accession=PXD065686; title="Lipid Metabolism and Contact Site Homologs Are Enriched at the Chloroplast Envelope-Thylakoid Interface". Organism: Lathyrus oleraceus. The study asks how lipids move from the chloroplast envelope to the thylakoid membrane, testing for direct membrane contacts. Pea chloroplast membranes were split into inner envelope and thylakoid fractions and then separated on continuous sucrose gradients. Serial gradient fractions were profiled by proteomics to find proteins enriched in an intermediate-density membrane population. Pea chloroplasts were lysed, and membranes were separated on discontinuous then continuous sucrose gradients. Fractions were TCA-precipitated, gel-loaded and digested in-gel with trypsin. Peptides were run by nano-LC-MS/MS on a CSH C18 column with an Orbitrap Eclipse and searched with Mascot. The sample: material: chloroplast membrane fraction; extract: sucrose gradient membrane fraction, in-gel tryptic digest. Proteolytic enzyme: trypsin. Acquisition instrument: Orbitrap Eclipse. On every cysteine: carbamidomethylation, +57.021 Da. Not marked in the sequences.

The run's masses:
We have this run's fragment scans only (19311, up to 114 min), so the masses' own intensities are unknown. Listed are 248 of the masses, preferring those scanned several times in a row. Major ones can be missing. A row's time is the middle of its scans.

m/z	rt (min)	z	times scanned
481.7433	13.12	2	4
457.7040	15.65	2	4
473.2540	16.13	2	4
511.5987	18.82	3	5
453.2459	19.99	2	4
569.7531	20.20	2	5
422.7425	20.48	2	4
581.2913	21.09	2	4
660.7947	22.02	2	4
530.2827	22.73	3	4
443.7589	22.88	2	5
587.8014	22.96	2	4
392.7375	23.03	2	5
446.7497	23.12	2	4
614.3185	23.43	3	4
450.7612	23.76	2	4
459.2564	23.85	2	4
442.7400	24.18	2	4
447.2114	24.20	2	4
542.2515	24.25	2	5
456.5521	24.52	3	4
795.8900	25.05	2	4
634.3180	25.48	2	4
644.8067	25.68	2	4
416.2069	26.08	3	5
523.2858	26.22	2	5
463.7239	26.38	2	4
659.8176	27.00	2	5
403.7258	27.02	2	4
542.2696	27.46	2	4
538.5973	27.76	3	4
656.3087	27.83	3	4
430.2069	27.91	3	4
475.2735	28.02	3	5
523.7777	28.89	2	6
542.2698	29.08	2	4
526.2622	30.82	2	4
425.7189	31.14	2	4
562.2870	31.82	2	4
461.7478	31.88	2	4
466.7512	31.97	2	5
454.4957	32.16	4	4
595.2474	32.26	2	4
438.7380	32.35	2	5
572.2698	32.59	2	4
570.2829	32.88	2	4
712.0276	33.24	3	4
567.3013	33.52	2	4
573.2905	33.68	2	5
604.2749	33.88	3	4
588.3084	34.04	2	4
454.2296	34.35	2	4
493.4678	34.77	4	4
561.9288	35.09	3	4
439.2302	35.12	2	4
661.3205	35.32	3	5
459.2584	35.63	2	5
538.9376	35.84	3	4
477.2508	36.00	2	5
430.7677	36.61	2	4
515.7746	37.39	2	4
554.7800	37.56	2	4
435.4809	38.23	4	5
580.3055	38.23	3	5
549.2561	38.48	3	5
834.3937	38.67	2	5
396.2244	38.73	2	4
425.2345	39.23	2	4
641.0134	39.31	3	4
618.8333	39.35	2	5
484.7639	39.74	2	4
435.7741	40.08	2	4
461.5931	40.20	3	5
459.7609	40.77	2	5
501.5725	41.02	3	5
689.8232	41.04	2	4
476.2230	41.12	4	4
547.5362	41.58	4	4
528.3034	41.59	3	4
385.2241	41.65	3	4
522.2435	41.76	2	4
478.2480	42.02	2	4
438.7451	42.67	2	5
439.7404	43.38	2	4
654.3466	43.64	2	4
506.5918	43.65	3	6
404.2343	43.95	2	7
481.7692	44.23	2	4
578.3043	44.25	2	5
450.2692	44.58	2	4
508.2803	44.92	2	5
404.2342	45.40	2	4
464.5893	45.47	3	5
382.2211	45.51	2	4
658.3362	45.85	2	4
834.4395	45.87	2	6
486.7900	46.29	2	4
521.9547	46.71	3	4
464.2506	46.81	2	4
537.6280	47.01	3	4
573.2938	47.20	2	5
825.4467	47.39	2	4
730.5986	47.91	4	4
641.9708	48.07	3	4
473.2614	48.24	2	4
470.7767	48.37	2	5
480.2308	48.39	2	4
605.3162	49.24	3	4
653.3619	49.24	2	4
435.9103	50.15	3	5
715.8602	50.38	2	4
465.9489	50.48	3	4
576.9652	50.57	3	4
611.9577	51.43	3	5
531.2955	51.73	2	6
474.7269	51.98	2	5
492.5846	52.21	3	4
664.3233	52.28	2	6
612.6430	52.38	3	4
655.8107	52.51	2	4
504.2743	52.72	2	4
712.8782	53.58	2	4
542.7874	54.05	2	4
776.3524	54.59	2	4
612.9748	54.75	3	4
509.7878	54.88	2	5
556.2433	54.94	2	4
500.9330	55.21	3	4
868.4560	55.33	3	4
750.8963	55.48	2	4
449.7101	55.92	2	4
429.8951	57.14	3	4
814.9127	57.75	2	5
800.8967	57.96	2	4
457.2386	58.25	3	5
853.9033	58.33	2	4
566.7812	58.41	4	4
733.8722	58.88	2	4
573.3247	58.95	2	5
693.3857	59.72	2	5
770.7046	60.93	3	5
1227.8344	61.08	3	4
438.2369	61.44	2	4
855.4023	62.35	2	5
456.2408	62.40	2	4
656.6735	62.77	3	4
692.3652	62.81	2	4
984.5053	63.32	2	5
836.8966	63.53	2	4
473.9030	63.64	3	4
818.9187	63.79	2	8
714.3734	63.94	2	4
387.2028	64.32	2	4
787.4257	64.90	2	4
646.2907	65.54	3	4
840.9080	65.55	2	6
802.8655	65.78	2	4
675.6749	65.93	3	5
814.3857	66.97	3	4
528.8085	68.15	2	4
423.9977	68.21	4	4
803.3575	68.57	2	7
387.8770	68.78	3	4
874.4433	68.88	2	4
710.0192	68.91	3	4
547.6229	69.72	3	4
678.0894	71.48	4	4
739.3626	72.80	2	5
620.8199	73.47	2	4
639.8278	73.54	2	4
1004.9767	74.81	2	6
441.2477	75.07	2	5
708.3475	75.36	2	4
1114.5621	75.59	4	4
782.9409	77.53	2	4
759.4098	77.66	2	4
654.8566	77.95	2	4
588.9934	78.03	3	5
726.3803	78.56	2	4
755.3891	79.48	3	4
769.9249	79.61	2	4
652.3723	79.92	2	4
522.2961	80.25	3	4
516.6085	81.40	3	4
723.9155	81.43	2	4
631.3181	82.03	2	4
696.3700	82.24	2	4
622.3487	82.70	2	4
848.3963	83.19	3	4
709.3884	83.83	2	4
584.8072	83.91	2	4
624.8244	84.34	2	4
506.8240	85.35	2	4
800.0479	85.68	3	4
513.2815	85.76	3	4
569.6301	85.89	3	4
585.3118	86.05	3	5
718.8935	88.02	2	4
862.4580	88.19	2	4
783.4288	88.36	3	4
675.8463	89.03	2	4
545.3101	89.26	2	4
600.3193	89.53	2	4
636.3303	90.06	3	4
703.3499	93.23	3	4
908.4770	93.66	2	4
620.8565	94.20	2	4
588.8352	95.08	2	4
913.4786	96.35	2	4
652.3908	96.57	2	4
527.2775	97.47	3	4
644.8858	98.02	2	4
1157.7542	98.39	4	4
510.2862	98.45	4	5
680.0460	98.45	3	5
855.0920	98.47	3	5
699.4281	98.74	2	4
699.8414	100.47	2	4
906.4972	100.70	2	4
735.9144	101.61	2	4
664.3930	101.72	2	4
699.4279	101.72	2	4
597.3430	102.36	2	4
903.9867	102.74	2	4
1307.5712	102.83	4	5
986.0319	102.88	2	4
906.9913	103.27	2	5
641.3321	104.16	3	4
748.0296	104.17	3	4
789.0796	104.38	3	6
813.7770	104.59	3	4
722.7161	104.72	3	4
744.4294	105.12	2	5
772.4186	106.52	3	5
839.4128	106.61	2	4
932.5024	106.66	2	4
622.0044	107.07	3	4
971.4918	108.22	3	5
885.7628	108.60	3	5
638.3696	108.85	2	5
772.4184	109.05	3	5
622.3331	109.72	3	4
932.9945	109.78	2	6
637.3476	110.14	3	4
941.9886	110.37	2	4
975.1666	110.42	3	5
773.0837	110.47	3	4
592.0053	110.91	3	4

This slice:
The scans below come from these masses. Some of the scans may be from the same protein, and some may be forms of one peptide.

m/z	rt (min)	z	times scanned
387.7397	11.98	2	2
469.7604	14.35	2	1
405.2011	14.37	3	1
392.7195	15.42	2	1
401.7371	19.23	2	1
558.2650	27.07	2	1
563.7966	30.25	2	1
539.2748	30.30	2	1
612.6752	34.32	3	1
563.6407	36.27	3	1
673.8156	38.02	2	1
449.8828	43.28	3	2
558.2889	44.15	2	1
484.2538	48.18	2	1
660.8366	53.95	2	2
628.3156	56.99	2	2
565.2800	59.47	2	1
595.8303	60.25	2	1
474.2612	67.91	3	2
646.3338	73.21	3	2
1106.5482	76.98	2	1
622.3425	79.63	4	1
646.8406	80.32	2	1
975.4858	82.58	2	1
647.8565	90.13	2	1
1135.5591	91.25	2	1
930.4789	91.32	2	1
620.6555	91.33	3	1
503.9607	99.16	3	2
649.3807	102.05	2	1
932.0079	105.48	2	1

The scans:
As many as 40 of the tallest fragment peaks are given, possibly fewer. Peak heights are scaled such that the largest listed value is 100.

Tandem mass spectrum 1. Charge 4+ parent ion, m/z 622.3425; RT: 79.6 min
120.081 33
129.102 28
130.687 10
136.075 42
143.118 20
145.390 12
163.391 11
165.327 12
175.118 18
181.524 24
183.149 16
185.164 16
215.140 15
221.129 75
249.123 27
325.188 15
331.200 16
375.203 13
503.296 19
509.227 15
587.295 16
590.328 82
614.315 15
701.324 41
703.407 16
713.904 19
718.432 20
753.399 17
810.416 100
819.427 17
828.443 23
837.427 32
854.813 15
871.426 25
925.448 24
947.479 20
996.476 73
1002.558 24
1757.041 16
Best hit: not identified

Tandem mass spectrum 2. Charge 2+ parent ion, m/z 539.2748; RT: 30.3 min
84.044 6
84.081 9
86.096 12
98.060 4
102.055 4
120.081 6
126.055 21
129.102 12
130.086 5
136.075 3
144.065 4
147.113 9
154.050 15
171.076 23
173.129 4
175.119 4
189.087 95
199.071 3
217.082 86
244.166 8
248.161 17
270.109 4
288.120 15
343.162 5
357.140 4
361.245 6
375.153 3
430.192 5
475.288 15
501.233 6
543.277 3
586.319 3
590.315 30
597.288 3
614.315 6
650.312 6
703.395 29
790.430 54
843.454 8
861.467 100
Best hit: SEASLDNITK [0.99]
Protein: Lipoyl-binding domain-containing protein (KIW84_021018, A0A9D5B838)
Labelled peaks:
mz,ion
147.11,y1
248.16,y2
361.25,y3
475.29,y4
590.32,y5
703.40,y6
790.43,y7
861.47,y8
217.08,b2
288.12,b3
375.15,b4
129.10,y1-H2O
130.09,y1-NH3
843.45,y8-H2O
199.07,b2-H2O
270.11,b3-H2O
357.14,b4-H2O
189.09,a2
343.16,internal LDN
430.19,internal SLDN
84.04,imm(E-H2O)
84.08,imm(K-NH3)
86.10,imm(L/I)
102.06,imm(E)

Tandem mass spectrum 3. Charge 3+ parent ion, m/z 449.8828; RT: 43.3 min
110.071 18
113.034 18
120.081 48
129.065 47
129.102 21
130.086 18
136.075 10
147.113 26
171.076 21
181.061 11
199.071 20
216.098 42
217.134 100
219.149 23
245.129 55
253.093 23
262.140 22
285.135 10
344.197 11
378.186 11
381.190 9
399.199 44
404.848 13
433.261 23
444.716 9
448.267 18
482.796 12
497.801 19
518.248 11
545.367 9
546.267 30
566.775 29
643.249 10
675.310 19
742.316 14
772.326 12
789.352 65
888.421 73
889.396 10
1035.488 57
Best hit: TNPFVNEFHDK [0.99]
Protein: Lipoyl-binding domain-containing protein (KIW84_021018, A0A9D5B838)
Labelled peaks:
mz,ion
147.11,y1
262.14,y2
399.20,y3
546.27,y4
675.31,y5
789.35,y6
888.42,y7
444.72,y7++
1035.49,y8
518.25,y8++
566.78,y9++
378.19,y9+++
216.10,b2
129.10,y1-H2O
130.09,y1-NH3
381.19,y3-H2O
772.33,y6-NH3
199.07,b2-NH3
217.13,internal PF-CO
245.13,internal PF
253.09,internal HD
285.14,internal FH
344.20,internal PFV
110.07,imm(H)
120.08,imm(F)

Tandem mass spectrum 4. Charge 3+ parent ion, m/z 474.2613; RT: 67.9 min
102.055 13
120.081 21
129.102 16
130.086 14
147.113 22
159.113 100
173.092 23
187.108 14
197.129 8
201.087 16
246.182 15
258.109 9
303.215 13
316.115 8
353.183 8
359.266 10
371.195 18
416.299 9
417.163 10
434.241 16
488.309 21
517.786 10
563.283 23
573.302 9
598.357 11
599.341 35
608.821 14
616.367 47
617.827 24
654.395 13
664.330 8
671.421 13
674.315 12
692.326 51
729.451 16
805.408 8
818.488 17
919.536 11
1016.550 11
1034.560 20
Best hit: KFSAEEIQELVK [0.99]
Protein: Thioredoxin domain-containing protein (KIW84_056158, A0A9D4WYK3)
Labelled peaks:
mz,ion
147.11,y1
246.18,y2
359.27,y3
488.31,y4
616.37,y5
729.45,y6
573.30,y10++
434.24,b4
563.28,b5
692.33,b6
805.41,b7
129.10,y1-H2O
130.09,y1-NH3
598.36,y5-H2O
599.34,y5-NH3
674.32,b6-H2O
664.33,a6
173.09,internal AE-CO
201.09,internal AE
258.11,internal QE
353.18,internal EIQ-H2O
371.20,internal EIQ
417.16,internal SAEE
102.06,imm(E)
120.08,imm(F)

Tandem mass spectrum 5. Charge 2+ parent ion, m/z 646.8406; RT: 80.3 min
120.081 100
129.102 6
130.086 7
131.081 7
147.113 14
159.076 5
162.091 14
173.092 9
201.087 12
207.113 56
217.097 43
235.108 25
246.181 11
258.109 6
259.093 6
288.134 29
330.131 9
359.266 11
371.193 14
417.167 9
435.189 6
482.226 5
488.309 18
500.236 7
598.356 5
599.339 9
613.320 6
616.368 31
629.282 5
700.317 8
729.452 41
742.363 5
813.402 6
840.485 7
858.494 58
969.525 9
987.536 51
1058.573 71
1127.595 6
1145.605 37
Against scan 4, the neutral mass is about 128.10 Da lighter. Recurring here: that scan's y1, y2, y3, y4, y5 and y6. Shifted by that mass: scan 4's b5 to 435.19 (b4 here).
Best hit: FSAEEIQELVK [0.99]
Protein: Thioredoxin domain-containing protein (KIW84_056158, A0A9D4WYK3)
Labelled peaks:
mz,ion
147.11,y1
246.18,y2
359.27,y3
488.31,y4
616.37,y5
729.45,y6
858.49,y7
987.54,y8
1058.57,y9
1145.61,y10
235.11,b2
435.19,b4
129.10,y1-H2O
130.09,y1-NH3
598.36,y5-H2O
599.34,y5-NH3
840.49,y7-H2O
969.53,y8-H2O
1127.60,y10-H2O
217.10,b2-H2O
288.13,b3-H2O
207.11,a2
131.08,internal SA-CO
159.08,internal SA
173.09,internal AE-CO
201.09,internal AE
258.11,internal QE
259.09,internal EE
330.13,internal AEE
371.19,internal EIQ
500.24,internal EEIQ
120.08,imm(F)

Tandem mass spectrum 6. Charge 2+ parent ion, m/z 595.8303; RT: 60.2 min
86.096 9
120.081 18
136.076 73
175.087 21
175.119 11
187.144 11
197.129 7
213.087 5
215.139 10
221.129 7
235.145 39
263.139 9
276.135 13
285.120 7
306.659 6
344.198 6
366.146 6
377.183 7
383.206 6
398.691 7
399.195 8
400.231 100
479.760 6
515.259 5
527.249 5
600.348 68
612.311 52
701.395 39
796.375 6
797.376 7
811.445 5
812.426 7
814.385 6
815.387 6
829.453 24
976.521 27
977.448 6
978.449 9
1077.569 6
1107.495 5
Best hit: ITFQTPAGLSR [0.99]
Protein: Uncharacterized protein (KIW84_030667, A0A9D4XT07)
Labelled peaks:
mz,ion
175.12,y1
600.35,y6
701.40,y7
829.45,y8
976.52,y9
1077.57,y10
215.14,b2
811.45,y8-H2O
812.43,y8-NH3
479.76,y9-H2O++
197.13,b2-H2O
344.20,b3-H2O
187.14,a2
377.18,internal TFQ
86.10,imm(L/I)
120.08,imm(F)

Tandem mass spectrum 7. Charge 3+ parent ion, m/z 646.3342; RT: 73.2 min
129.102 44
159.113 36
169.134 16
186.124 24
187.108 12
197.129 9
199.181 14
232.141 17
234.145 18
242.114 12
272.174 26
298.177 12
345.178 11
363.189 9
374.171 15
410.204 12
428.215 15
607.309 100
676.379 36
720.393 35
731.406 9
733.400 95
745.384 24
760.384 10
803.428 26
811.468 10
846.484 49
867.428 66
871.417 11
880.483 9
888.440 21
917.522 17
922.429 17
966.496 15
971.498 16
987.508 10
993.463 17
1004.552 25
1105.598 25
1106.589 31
Best hit: GKPVTTLNCVM(+15.99)LPFESK [0.99]
Protein: DNA gyrase subunit B (KIW84_032669, A0A9D4XYK5)
Labelled peaks:
mz,ion
234.15,y2
363.19,y3
607.31,y5
720.39,y6
867.43,y7
966.50,y8
186.12,b2
811.47,b8
971.50,b9
129.10,y1-H2O
345.18,y3-H2O
803.43,y7-CH4SO
298.18,internal PVT
374.17,internal PFE

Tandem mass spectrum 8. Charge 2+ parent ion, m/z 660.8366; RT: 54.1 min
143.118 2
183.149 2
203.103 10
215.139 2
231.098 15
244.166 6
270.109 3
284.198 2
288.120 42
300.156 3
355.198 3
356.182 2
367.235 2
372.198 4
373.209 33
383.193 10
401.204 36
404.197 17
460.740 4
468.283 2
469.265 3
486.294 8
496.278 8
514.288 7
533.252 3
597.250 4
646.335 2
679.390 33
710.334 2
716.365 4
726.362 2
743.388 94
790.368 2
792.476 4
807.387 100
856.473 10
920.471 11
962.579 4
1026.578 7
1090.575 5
Best hit: TEGLIPIQM(+15.99)M(+15.99)R [0.99]
Protein: Thioredoxin domain-containing protein (KIW84_056158, A0A9D4WYK3)
Labelled peaks:
mz,ion
597.25,y4
710.33,y5
807.39,y6
404.20,y6++
920.47,y7
460.74,y7++
1090.58,y9
231.10,b2
288.12,b3
401.20,b4
514.29,b5
533.25,y4-CH4SO
646.34,y5-CH4SO
743.39,y6-CH4SO
790.37,y6-NH3
372.20,y6-CH4SO++
856.47,y7-CH4SO
1026.58,y9-CH4SO
270.11,b3-H2O
383.19,b4-H2O
496.28,b5-H2O
203.10,a2
373.21,a4
486.29,a5
284.20,internal GLI
300.16,internal EGL

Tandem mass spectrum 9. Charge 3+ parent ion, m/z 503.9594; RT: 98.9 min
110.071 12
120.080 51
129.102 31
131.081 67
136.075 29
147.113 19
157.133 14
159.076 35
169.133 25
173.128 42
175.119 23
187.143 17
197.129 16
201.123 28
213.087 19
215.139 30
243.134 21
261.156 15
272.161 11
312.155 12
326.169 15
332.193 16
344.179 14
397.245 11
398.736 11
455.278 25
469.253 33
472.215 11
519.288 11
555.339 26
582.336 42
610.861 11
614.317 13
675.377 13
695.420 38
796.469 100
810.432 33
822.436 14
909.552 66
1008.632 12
Best hit: SALETVLTILHAGGK [0.99]
Protein: DNA gyrase subunit B (KIW84_032669, A0A9D4XYK5)
Labelled peaks:
mz,ion
147.11,y1
261.16,y3
131.08,y3++
332.19,y4
469.25,y5
582.34,y6
695.42,y7
796.47,y8
398.74,y8++
909.55,y9
455.28,y9++
555.34,y11++
159.08,b2
272.16,b3
129.10,y1-H2O
173.13,internal TV-CO
187.14,internal LT-CO
197.13,internal LT-H2O
201.12,internal TV
215.14,internal LT
243.13,internal LE
326.17,internal LET-H2O
344.18,internal LET
110.07,imm(H)

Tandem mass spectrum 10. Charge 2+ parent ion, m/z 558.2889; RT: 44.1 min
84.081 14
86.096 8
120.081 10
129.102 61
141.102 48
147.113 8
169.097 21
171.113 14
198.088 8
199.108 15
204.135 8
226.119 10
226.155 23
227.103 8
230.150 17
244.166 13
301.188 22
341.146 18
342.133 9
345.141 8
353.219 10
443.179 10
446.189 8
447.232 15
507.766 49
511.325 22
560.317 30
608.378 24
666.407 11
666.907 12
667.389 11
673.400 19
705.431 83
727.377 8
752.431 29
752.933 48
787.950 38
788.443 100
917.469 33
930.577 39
Best hit: TPEDILNASR [0.99]
Protein: Imidazole glycerol phosphate synthase hisHF (KIW84_054929, A0A9D4WXC4)
Labelled peaks:
mz,ion
447.23,y4
560.32,y5
673.40,y6
917.47,y8
507.77,y9++
199.11,b2
443.18,b4
171.11,a2
342.13,internal PED
86.10,imm(L/I)

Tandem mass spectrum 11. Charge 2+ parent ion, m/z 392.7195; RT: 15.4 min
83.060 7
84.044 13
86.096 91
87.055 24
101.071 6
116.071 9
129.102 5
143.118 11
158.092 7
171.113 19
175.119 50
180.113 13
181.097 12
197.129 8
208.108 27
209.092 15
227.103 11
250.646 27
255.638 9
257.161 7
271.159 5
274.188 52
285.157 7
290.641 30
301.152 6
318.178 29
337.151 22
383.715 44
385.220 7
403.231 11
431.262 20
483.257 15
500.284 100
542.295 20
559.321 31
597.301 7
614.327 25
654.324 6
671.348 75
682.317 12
Best hit: LGNPEVR [0.99]
Protein: DNA gyrase subunit B (KIW84_032669, A0A9D4XYK5)
Labelled peaks:
mz,ion
175.12,y1
274.19,y2
403.23,y3
500.28,y4
250.65,y4++
614.33,y5
671.35,y6
171.11,b2
285.16,b3
158.09,y1-NH3
385.22,y3-H2O
483.26,y4-NH3
597.30,y5-NH3
654.32,y6-NH3
143.12,a2
257.16,a3
383.72,p-H2O++
209.09,internal PE-H2O
227.10,internal PE
84.04,imm(E-H2O)
86.10,imm(L/I)
87.06,imm(N)

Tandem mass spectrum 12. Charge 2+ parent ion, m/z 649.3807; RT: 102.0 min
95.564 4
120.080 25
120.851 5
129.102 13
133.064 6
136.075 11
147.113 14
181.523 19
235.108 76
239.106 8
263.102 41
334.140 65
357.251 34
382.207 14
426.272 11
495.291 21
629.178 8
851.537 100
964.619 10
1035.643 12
Best hit: DFALPNGLLPLK [0.90]
Protein: Uncharacterized protein (KIW84_030667, A0A9D4XT07)
Labelled peaks:
mz,ion
147.11,y1
357.25,y3
851.54,y8
426.27,y8++
964.62,y9
263.10,b2
334.14,b3
129.10,y1-H2O
235.11,a2
382.21,internal LPNG
495.29,internal PNGLL
120.08,imm(F)

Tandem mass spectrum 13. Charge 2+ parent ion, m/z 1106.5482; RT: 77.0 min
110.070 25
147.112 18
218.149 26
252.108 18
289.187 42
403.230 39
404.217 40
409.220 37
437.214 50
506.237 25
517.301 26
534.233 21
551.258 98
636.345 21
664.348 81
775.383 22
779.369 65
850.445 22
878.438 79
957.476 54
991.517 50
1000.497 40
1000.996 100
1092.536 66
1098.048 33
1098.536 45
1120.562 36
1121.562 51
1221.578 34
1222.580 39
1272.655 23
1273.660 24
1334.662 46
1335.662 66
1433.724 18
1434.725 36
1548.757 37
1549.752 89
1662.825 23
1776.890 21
Best hit: unidentified

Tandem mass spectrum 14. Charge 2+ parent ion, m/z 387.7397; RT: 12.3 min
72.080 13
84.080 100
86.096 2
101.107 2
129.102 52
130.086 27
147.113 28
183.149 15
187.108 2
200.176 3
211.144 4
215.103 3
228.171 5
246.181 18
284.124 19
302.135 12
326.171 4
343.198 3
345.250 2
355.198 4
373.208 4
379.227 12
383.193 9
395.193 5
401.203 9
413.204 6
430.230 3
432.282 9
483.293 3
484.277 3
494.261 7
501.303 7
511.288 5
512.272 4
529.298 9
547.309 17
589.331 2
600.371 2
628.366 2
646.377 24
Best hit: KVDSVVK [0.99]
Protein: Small ribosomal subunit protein bS20c (KIW84_044232, A0A9D5AVR1)
Labelled peaks:
mz,ion
147.11,y1
246.18,y2
345.25,y3
432.28,y4
547.31,y5
646.38,y6
228.17,b2
343.20,b3
430.23,b4
529.30,b5
628.37,b6
129.10,y1-H2O
130.09,y1-NH3
211.14,b2-NH3
326.17,b3-NH3
413.20,b4-NH3
511.29,b5-H2O
512.27,b5-NH3
101.11,a1
200.18,a2
501.30,a5
600.37,a6
379.23,p-NH3++
187.11,internal SV
215.10,internal VD
284.12,internal VDS-H2O
302.14,internal VDS
401.20,internal VDSV
72.08,imm(V)
84.08,imm(K-NH3)

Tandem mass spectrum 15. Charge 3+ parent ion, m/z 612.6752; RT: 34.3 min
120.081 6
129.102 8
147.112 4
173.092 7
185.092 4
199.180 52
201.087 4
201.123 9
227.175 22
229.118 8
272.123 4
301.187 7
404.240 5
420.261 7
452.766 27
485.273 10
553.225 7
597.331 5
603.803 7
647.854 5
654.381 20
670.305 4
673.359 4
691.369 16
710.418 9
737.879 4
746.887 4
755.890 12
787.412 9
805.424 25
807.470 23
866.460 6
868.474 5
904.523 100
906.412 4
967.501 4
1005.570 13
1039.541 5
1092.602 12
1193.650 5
Best hit: LIVESTTSTPPPKPSPGK [0.99]
Protein: Lipoyl-binding domain-containing protein (KIW84_021018, A0A9D5B838)
Labelled peaks:
mz,ion
147.11,y1
301.19,y3
485.27,y5
710.42,y7
807.47,y8
404.24,y8++
904.52,y9
452.77,y9++
1005.57,y10
1092.60,y11
1193.65,y12
597.33,y12++
647.85,y13++
691.37,y14++
755.89,y15++
805.42,y16++
227.18,b2
129.10,y1-H2O
746.89,y15-H2O++
199.18,a2
185.09,internal PS
201.12,internal VE-CO
229.12,internal VE
420.26,internal PPPK

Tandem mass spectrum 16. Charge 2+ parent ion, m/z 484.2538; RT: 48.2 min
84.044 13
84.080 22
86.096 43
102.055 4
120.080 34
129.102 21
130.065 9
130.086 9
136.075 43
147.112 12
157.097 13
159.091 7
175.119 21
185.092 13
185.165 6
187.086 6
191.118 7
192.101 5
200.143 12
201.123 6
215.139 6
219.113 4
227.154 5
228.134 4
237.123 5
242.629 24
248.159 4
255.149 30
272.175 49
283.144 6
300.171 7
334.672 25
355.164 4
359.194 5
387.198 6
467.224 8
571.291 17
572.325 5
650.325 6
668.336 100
Best hit: WLPSPPDR [0.95]
Protein: Uncharacterized protein (KIW84_058005, A0A9D4X4T1)
Labelled peaks:
mz,ion
175.12,y1
387.20,y3
242.63,y4++
668.34,y6
334.67,y6++
300.17,b2
467.22,y4-NH3
650.33,y6-H2O
272.18,a2
157.10,internal PS-CO
185.09,internal PS
86.10,imm(L/I)
159.09,imm(W)

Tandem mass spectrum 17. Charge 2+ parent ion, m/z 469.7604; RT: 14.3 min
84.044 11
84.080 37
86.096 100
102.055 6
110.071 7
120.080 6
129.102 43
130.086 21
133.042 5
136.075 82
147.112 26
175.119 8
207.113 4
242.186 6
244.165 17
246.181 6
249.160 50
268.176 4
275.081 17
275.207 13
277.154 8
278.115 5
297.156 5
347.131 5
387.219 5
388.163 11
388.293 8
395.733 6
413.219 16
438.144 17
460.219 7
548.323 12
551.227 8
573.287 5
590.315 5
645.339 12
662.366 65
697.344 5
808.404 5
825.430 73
Best hit: IYNCLKK [0.99]
Protein: DNA-directed RNA polymerase subunit alpha (rpoA, P13911)
Labelled peaks:
mz,ion
147.11,y1
275.21,y2
388.29,y3
548.32,y4
662.37,y5
825.43,y6
413.22,y6++
277.15,b2
551.23,b4
129.10,y1-H2O
130.09,y1-NH3
645.34,y5-NH3
808.40,y6-NH3
249.16,a2
242.19,internal LK
275.08,internal NC
278.12,internal YN
388.16,internal NCL
438.14,internal YNC
84.08,imm(K-NH3)
86.10,imm(L/I)
133.04,imm(C(cam))
136.08,imm(Y)

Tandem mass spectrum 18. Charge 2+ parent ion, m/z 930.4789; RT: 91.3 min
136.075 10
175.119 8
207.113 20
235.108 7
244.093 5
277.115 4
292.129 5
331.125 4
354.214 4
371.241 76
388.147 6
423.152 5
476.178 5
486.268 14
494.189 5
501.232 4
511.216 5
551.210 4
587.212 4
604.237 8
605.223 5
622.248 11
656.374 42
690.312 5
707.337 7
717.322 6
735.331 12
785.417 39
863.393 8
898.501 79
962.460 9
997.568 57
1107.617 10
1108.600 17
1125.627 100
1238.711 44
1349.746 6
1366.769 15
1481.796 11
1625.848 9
Best hit: AYGSDQIQVLEGLDPVR [0.99]
Protein: DNA gyrase subunit B (KIW84_032669, A0A9D4XYK5)
Labelled peaks:
mz,ion
175.12,y1
371.24,y3
486.27,y4
656.37,y6
785.42,y7
898.50,y8
997.57,y9
1125.63,y10
1238.71,y11
1366.77,y12
1481.80,y13
1625.85,y15
235.11,b2
292.13,b3
494.19,b5
622.25,b6
735.33,b7
863.39,b8
962.46,b9
354.21,y3-NH3
1107.62,y10-H2O
1108.60,y10-NH3
1349.75,y12-NH3
476.18,b5-H2O
604.24,b6-H2O
605.22,b6-NH3
717.32,b7-H2O
207.11,a2
707.34,a7
244.09,internal DQ
331.13,internal SDQ
388.15,internal GSDQ
423.15,internal YGSD
136.08,imm(Y)

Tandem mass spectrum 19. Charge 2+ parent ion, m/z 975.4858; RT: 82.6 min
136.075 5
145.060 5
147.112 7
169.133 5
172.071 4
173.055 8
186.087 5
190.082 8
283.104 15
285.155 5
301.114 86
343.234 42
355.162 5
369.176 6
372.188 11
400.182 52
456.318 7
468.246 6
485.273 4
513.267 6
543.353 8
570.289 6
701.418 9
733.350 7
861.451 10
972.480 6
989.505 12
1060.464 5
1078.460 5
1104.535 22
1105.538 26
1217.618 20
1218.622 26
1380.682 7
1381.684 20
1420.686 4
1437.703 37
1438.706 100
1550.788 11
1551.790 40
Best hit: DGQVIGYLDQCGTSLPVK [0.99]
Protein: Lipoyl-binding domain-containing protein (KIW84_021018, A0A9D5B838)
Labelled peaks:
mz,ion
147.11,y1
343.23,y3
456.32,y4
543.35,y5
701.42,y7
861.45,y8
989.51,y9
1104.54,y10
1217.62,y11
1380.68,y12
1437.70,y13
1550.79,y14
173.06,b2
301.11,b3
400.18,b4
513.27,b5
570.29,b6
733.35,b7
972.48,y9-NH3
1420.69,y13-NH3
283.10,b3-H2O
145.06,a2
372.19,a4
485.27,a5
186.09,internal GQ
285.16,internal GQV
136.08,imm(Y)
1105.54,y10 isotope
1218.62,y11 isotope

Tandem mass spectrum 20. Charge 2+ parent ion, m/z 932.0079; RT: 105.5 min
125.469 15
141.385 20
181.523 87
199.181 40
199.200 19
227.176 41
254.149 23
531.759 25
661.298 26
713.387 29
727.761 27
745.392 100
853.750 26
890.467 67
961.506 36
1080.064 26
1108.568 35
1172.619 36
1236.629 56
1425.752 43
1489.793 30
Best hit: LIFPGVGAFAPAM(+15.99)EVLSK [0.90]
Protein: Imidazole glycerol phosphate synthase hisHF (KIW84_054929, A0A9D4WXC4)
Labelled peaks:
mz,ion
890.47,y8
961.51,y9
1108.57,y10
1236.63,y12
1489.79,y15
745.39,y15++
227.18,b2
713.39,y15-CH4SO++
199.18,a2
254.15,internal PGV

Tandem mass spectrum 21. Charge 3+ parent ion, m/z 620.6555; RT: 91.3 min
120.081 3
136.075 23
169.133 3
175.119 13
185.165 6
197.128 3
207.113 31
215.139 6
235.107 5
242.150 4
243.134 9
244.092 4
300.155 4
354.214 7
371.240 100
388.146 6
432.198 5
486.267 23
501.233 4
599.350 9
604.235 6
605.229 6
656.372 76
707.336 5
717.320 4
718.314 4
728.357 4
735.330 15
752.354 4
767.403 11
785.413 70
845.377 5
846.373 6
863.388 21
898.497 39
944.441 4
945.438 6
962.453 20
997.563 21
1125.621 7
Same neutral mass as scan 18, in a different charge state and at about the same time. The peaks in common include scan 18's y1, y3, y4, y6, y7, y8, y9 and y10.
Best hit: AYGSDQIQVLEGLDPVR [0.99]
Protein: DNA gyrase subunit B (KIW84_032669, A0A9D4XYK5)
Labelled peaks:
mz,ion
175.12,y1
371.24,y3
486.27,y4
599.35,y5
656.37,y6
785.41,y7
898.50,y8
997.56,y9
1125.62,y10
235.11,b2
735.33,b7
863.39,b8
962.45,b9
354.21,y3-NH3
767.40,y7-H2O
604.24,b6-H2O
717.32,b7-H2O
845.38,b8-H2O
944.44,b9-H2O
945.44,b9-NH3
207.11,a2
707.34,a7
169.13,internal PV-CO
197.13,internal PV
215.14,internal LE-CO
242.15,internal QI
243.13,internal LE
244.09,internal DQ
300.16,internal LEG
388.15,internal GSDQ
136.08,imm(Y)

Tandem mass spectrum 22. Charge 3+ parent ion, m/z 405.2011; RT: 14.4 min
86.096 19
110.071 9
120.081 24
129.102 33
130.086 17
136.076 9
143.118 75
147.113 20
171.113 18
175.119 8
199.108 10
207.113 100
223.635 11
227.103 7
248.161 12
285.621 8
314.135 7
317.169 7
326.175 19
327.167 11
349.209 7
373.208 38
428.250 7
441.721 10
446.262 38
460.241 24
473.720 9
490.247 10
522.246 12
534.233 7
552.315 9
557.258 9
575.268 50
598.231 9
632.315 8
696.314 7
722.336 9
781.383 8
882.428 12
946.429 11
Best hit: GIPTDM(+15.99)HPTTK [0.99]
Protein: DNA gyrase subunit B (KIW84_032669, A0A9D4XYK5)
Labelled peaks:
mz,ion
147.11,y1
248.16,y2
349.21,y3
446.26,y4
223.64,y4++
946.43,y8
473.72,y8++
522.25,y9++
171.11,b2
129.10,y1-H2O
130.09,y1-NH3
428.25,y4-H2O
781.38,y7-CH4SO
882.43,y8-CH4SO
441.72,y8-CH4SO++
490.25,y9-CH4SO++
143.12,a2
314.14,internal PTD
598.23,internal PTDM(+15.99)H
86.10,imm(L/I)
110.07,imm(H)

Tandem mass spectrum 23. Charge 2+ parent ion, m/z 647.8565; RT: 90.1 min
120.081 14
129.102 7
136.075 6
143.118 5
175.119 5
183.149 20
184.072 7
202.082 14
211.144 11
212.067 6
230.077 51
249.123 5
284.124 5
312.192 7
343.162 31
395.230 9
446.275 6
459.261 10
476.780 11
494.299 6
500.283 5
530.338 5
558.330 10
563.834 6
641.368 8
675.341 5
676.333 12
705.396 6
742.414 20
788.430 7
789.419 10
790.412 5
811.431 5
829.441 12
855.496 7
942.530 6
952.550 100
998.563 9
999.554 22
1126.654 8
Best hit: NDIPITFVFTK [0.99]
Protein: a variant or close relative of EngB-type G domain-containing protein (KIW84_050803, A0A9D5AF42)
Labelled peaks:
mz,ion
395.23,y3
494.30,y4
641.37,y5
742.41,y6
855.50,y7
952.55,y8
476.78,y8++
230.08,b2
343.16,b3
129.10,y1-H2O
212.07,b2-H2O
202.08,a2
183.15,internal IP-CO
211.14,internal IP
249.12,internal TF
312.19,internal PIT
459.26,internal PITF
558.33,internal PITFV
705.40,internal PITFVF
120.08,imm(F)

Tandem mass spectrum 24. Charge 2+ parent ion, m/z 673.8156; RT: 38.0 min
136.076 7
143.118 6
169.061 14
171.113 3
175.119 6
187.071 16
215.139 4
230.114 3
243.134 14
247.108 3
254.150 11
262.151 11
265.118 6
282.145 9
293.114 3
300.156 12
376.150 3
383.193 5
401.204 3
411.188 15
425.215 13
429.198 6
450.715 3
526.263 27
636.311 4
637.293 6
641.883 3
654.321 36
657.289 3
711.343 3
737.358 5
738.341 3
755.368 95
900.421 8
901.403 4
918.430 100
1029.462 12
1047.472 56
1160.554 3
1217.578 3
Best hit: EGLEYTQTYSR [0.99]
Protein: DNA gyrase subunit B (KIW84_032669, A0A9D4XYK5)
Labelled peaks:
mz,ion
175.12,y1
262.15,y2
425.22,y3
526.26,y4
654.32,y5
755.37,y6
918.43,y7
1047.47,y8
1160.55,y9
1217.58,y10
187.07,b2
300.16,b3
429.20,b4
636.31,y5-H2O
637.29,y5-NH3
737.36,y6-H2O
738.34,y6-NH3
900.42,y7-H2O
901.40,y7-NH3
450.72,y7-H2O++
1029.46,y8-H2O
169.06,b2-H2O
282.15,b3-H2O
411.19,b4-H2O
401.20,a4
143.12,internal GL-CO
171.11,internal GL
215.14,internal LE-CO
230.11,internal TQ
243.13,internal LE
247.11,internal YT-H2O
265.12,internal YT
293.11,internal EY
136.08,imm(Y)

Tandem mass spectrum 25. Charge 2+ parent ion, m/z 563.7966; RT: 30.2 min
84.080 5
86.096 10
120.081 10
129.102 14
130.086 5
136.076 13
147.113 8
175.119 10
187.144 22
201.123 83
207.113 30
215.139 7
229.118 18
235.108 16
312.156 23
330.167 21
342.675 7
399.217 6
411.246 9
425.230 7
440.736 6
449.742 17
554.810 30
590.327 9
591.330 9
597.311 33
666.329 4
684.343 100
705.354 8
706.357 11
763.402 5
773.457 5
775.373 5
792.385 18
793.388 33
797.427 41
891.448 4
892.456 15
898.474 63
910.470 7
Best hit: DITLSGEHVR [0.99]
Protein: DNA gyrase subunit B (KIW84_032669, A0A9D4XYK5)
Labelled peaks:
mz,ion
175.12,y1
411.25,y3
597.31,y5
684.34,y6
342.68,y6++
797.43,y7
399.22,y7++
898.47,y8
449.74,y8++
229.12,b2
330.17,b3
666.33,y6-H2O
440.74,y8-H2O++
312.16,b3-H2O
201.12,a2
187.14,internal IT-CO
215.14,internal IT
86.10,imm(L/I)
Further peaks fit a co-eluting peptide: AYVSDALSSGR/2 at m/z 563.28, with b2 235.11, y6 590.33, y7 705.35, y8 792.39, y9 891.45

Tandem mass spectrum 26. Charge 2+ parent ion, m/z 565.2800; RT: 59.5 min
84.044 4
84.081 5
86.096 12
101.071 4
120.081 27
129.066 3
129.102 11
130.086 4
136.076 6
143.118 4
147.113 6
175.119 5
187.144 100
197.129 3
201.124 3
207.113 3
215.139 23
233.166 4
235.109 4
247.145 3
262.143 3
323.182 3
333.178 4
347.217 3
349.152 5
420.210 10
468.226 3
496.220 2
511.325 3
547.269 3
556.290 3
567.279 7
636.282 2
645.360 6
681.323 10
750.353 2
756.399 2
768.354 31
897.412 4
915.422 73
Best hit: TLFSNFSADK [0.99]
Protein: Uncharacterized protein (KIW84_031725, A0A9D4XRE4)
Labelled peaks:
mz,ion
147.11,y1
262.14,y2
333.18,y3
420.21,y4
567.28,y5
681.32,y6
768.35,y7
915.42,y8
215.14,b2
129.10,y1-H2O
130.09,y1-NH3
897.41,y8-H2O
197.13,b2-H2O
187.14,a2
207.11,internal FS-CO
235.11,internal FS
349.15,internal FSN
496.22,internal FSNF
84.08,imm(K-NH3)
86.10,imm(L/I)
120.08,imm(F)

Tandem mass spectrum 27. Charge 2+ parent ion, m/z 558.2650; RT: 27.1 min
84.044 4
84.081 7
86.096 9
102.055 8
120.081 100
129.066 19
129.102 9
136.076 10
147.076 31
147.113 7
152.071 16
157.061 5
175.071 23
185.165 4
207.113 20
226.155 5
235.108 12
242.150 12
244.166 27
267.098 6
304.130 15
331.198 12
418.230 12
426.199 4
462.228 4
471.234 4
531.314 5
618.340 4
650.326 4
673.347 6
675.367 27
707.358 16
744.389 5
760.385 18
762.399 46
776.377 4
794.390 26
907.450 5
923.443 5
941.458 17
Best hit: unassigned

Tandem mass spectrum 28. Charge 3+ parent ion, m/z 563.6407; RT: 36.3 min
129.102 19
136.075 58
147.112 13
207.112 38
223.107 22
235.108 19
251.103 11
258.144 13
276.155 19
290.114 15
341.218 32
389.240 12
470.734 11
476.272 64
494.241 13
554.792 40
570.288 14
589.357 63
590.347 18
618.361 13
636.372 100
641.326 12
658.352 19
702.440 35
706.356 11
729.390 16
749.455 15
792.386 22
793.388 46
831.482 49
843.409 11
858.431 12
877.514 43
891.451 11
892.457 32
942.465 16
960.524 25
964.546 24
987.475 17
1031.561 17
Best hit: KKSDAQAEEIISIEK [0.99]
Protein: Small ribosomal subunit protein bS20c (KIW84_044232, A0A9D5AVR1)
Labelled peaks:
mz,ion
147.11,y1
276.16,y2
389.24,y3
476.27,y4
589.36,y5
702.44,y6
831.48,y7
960.52,y8
1031.56,y9
129.10,b2++
658.35,b6
729.39,b7
858.43,b8
987.48,b9
494.24,b9++
258.14,y2-H2O
641.33,b6-NH3
Further peaks fit a co-eluting peptide: YSGALPPTPPK/2 at m/z 564.31, with b2 251.10, y3 341.22, y6 636.37, y7 749.46, y9 877.51, y10 964.55

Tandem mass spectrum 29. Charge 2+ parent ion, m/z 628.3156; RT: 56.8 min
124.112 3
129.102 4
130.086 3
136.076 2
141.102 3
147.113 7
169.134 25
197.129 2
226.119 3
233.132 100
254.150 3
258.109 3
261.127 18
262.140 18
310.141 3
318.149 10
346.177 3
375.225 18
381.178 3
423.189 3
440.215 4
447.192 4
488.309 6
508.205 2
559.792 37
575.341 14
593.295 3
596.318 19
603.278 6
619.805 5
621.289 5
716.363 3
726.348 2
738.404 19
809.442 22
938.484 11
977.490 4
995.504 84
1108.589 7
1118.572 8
Best hit: M(+15.99)IGEAYSIIDK [0.99]
Protein: Small ribosomal subunit protein bS20c (KIW84_044232, A0A9D5AVR1)
Labelled peaks:
mz,ion
147.11,y1
262.14,y2
375.23,y3
488.31,y4
575.34,y5
738.40,y6
809.44,y7
938.48,y8
995.50,y9
1108.59,y10
261.13,b2
318.15,b3
447.19,b4
129.10,y1-H2O
130.09,y1-NH3
977.49,y9-H2O
197.13,b2-CH4SO
254.15,b3-CH4SO
233.13,a2
596.32,p-CH4SO++
619.81,p-NH3++
258.11,internal GEA
136.08,imm(Y)

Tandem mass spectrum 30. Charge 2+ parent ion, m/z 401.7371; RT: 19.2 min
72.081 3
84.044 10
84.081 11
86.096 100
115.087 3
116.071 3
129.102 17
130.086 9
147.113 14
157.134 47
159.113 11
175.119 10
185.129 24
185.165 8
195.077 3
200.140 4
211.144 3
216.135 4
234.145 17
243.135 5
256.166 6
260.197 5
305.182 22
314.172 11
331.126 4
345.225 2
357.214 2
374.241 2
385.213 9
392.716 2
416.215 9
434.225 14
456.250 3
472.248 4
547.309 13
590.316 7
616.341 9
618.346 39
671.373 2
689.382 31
Best hit: LAALEASK [0.99]
Protein: Lipoyl-binding domain-containing protein (KIW84_021018, A0A9D5B838)
Labelled peaks:
mz,ion
147.11,y1
234.15,y2
305.18,y3
434.23,y4
547.31,y5
618.35,y6
689.38,y7
185.13,b2
256.17,b3
129.10,y1-H2O
130.09,y1-NH3
216.14,y2-H2O
416.22,y4-H2O
671.37,y7-H2O
157.13,a2
243.14,internal LE
314.17,internal ALE
84.04,imm(E-H2O)
84.08,imm(K-NH3)
86.10,imm(L/I)

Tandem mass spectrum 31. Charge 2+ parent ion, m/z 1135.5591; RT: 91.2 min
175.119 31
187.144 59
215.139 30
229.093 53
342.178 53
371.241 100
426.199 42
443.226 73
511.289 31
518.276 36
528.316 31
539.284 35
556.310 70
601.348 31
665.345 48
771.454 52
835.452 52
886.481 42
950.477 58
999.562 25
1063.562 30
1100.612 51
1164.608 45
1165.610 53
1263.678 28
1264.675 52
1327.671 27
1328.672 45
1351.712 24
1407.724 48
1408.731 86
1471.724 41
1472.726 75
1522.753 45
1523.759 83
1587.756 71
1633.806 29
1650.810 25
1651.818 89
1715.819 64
Best hit: TLNNIQDGSYTIDAVFM(+15.99)PVR [0.99]
Protein: DNA-directed RNA polymerase subunit alpha (rpoA, P13911)
Labelled peaks:
mz,ion
175.12,y1
371.24,y3
518.28,y4
665.35,y5
835.45,y7
950.48,y8
1063.56,y9
1164.61,y10
1327.67,y11
1471.72,y13
215.14,b2
443.23,b4
556.31,b5
601.35,y5-CH4SO
771.45,y7-CH4SO
886.48,y8-CH4SO
999.56,y9-CH4SO
1100.61,y10-CH4SO
1263.68,y11-CH4SO
1407.72,y13-CH4SO
1522.75,y14-CH4SO
1650.81,y15-CH4SO
426.20,b4-NH3
539.28,b5-NH3
1587.76,b15-H2O
187.14,a2
528.32,a5
229.09,internal NN
342.18,internal LNN
1165.61,y10 isotope

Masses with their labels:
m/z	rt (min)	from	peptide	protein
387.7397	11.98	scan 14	KVDSVVK	Small ribosomal subunit protein bS20c (A0A9D5AVR1)
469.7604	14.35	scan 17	IYNCLKK	rpoA
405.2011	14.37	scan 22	GIPTDM(+15.99)HPTTK	DNA gyrase subunit B (A0A9D4XYK5)
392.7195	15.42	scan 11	LGNPEVR	DNA gyrase subunit B (A0A9D4XYK5)
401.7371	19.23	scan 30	LAALEASK	Lipoyl-binding domain-containing protein (A0A9D5B838)
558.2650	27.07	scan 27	unknown	-
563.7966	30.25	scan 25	DITLSGEHVR	DNA gyrase subunit B (A0A9D4XYK5)
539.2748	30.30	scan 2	SEASLDNITK	Lipoyl-binding domain-containing protein (A0A9D5B838)
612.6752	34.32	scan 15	LIVESTTSTPPPKPSPGK	Lipoyl-binding domain-containing protein (A0A9D5B838)
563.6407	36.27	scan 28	KKSDAQAEEIISIEK	Small ribosomal subunit protein bS20c (A0A9D5AVR1)
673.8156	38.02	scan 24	EGLEYTQTYSR	DNA gyrase subunit B (A0A9D4XYK5)
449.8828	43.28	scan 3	TNPFVNEFHDK	Lipoyl-binding domain-containing protein (A0A9D5B838)
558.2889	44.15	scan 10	TPEDILNASR	Imidazole glycerol phosphate synthase hisHF (A0A9D4WXC4)
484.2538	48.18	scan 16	WLPSPPDR	Uncharacterized protein (A0A9D4X4T1)
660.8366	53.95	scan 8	TEGLIPIQM(+15.99)M(+15.99)R	Thioredoxin domain-containing protein (A0A9D4WYK3)
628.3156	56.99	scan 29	M(+15.99)IGEAYSIIDK	Small ribosomal subunit protein bS20c (A0A9D5AVR1)
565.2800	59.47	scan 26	TLFSNFSADK	Uncharacterized protein (A0A9D4XRE4)
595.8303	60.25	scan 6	ITFQTPAGLSR	Uncharacterized protein (A0A9D4XT07)
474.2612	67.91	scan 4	KFSAEEIQELVK	Thioredoxin domain-containing protein (A0A9D4WYK3)
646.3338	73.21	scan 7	GKPVTTLNCVM(+15.99)LPFESK	DNA gyrase subunit B (A0A9D4XYK5)
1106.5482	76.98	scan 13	unknown	-
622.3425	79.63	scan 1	unknown	-
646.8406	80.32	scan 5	FSAEEIQELVK	Thioredoxin domain-containing protein (A0A9D4WYK3)
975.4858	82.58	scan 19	DGQVIGYLDQCGTSLPVK	Lipoyl-binding domain-containing protein (A0A9D5B838)
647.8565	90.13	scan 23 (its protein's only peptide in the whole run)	NDIPITFVFTK	a variant or close relative of EngB-type G domain-containing protein (A0A9D5AF42) (rests on one peptide)
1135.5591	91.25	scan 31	TLNNIQDGSYTIDAVFM(+15.99)PVR	rpoA
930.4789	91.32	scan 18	AYGSDQIQVLEGLDPVR	DNA gyrase subunit B (A0A9D4XYK5)
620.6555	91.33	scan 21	AYGSDQIQVLEGLDPVR	DNA gyrase subunit B (A0A9D4XYK5)
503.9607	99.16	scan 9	SALETVLTILHAGGK	DNA gyrase subunit B (A0A9D4XYK5)
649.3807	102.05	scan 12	DFALPNGLLPLK	Uncharacterized protein (A0A9D4XT07)
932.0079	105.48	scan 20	LIFPGVGAFAPAM(+15.99)EVLSK	Imidazole glycerol phosphate synthase hisHF (A0A9D4WXC4)

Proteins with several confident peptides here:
- Scans 2, 3, 15, 19 and 30: 5 peptides of Lipoyl-binding domain-containing protein (KIW84_021018, A0A9D5B838). These scans cover residues 96-105, 175-203, 207-214 and 252-269 of its 304 residues.
- Scans 4, 5 and 8: 3 peptides of Thioredoxin domain-containing protein (KIW84_056158, A0A9D4WYK3). These scans cover residues 66-77 and 153-163 of its 170 residues.
- Scans 6 and 12: 2 peptides of Uncharacterized protein (KIW84_030667, A0A9D4XT07). These scans cover residues 31-42 and 120-130 of its 149 residues.
- Scans 7, 9, 11, 18, 21, 22, 24 and 25: 7 peptides of DNA gyrase subunit B (KIW84_032669, A0A9D4XYK5). These scans cover residues 91-107, 163-173, 175-189, 225-252, 403-412 and 436-442 of its 733 residues.
- Scans 10 and 20: 2 peptides of Imidazole glycerol phosphate synthase hisHF (KIW84_054929, A0A9D4WXC4). These scans cover residues 81-108 of its 580 residues.
- Scans 14, 28 and 29: 3 peptides of Small ribosomal subunit protein bS20c (KIW84_044232, A0A9D5AVR1). These scans cover residues 67-73 and 108-133 of its 174 residues.
- Scans 17 and 31: 2 peptides of DNA-directed RNA polymerase subunit alpha (rpoA, P13911). These scans cover residues 160-179 and 286-292 of its 334 residues.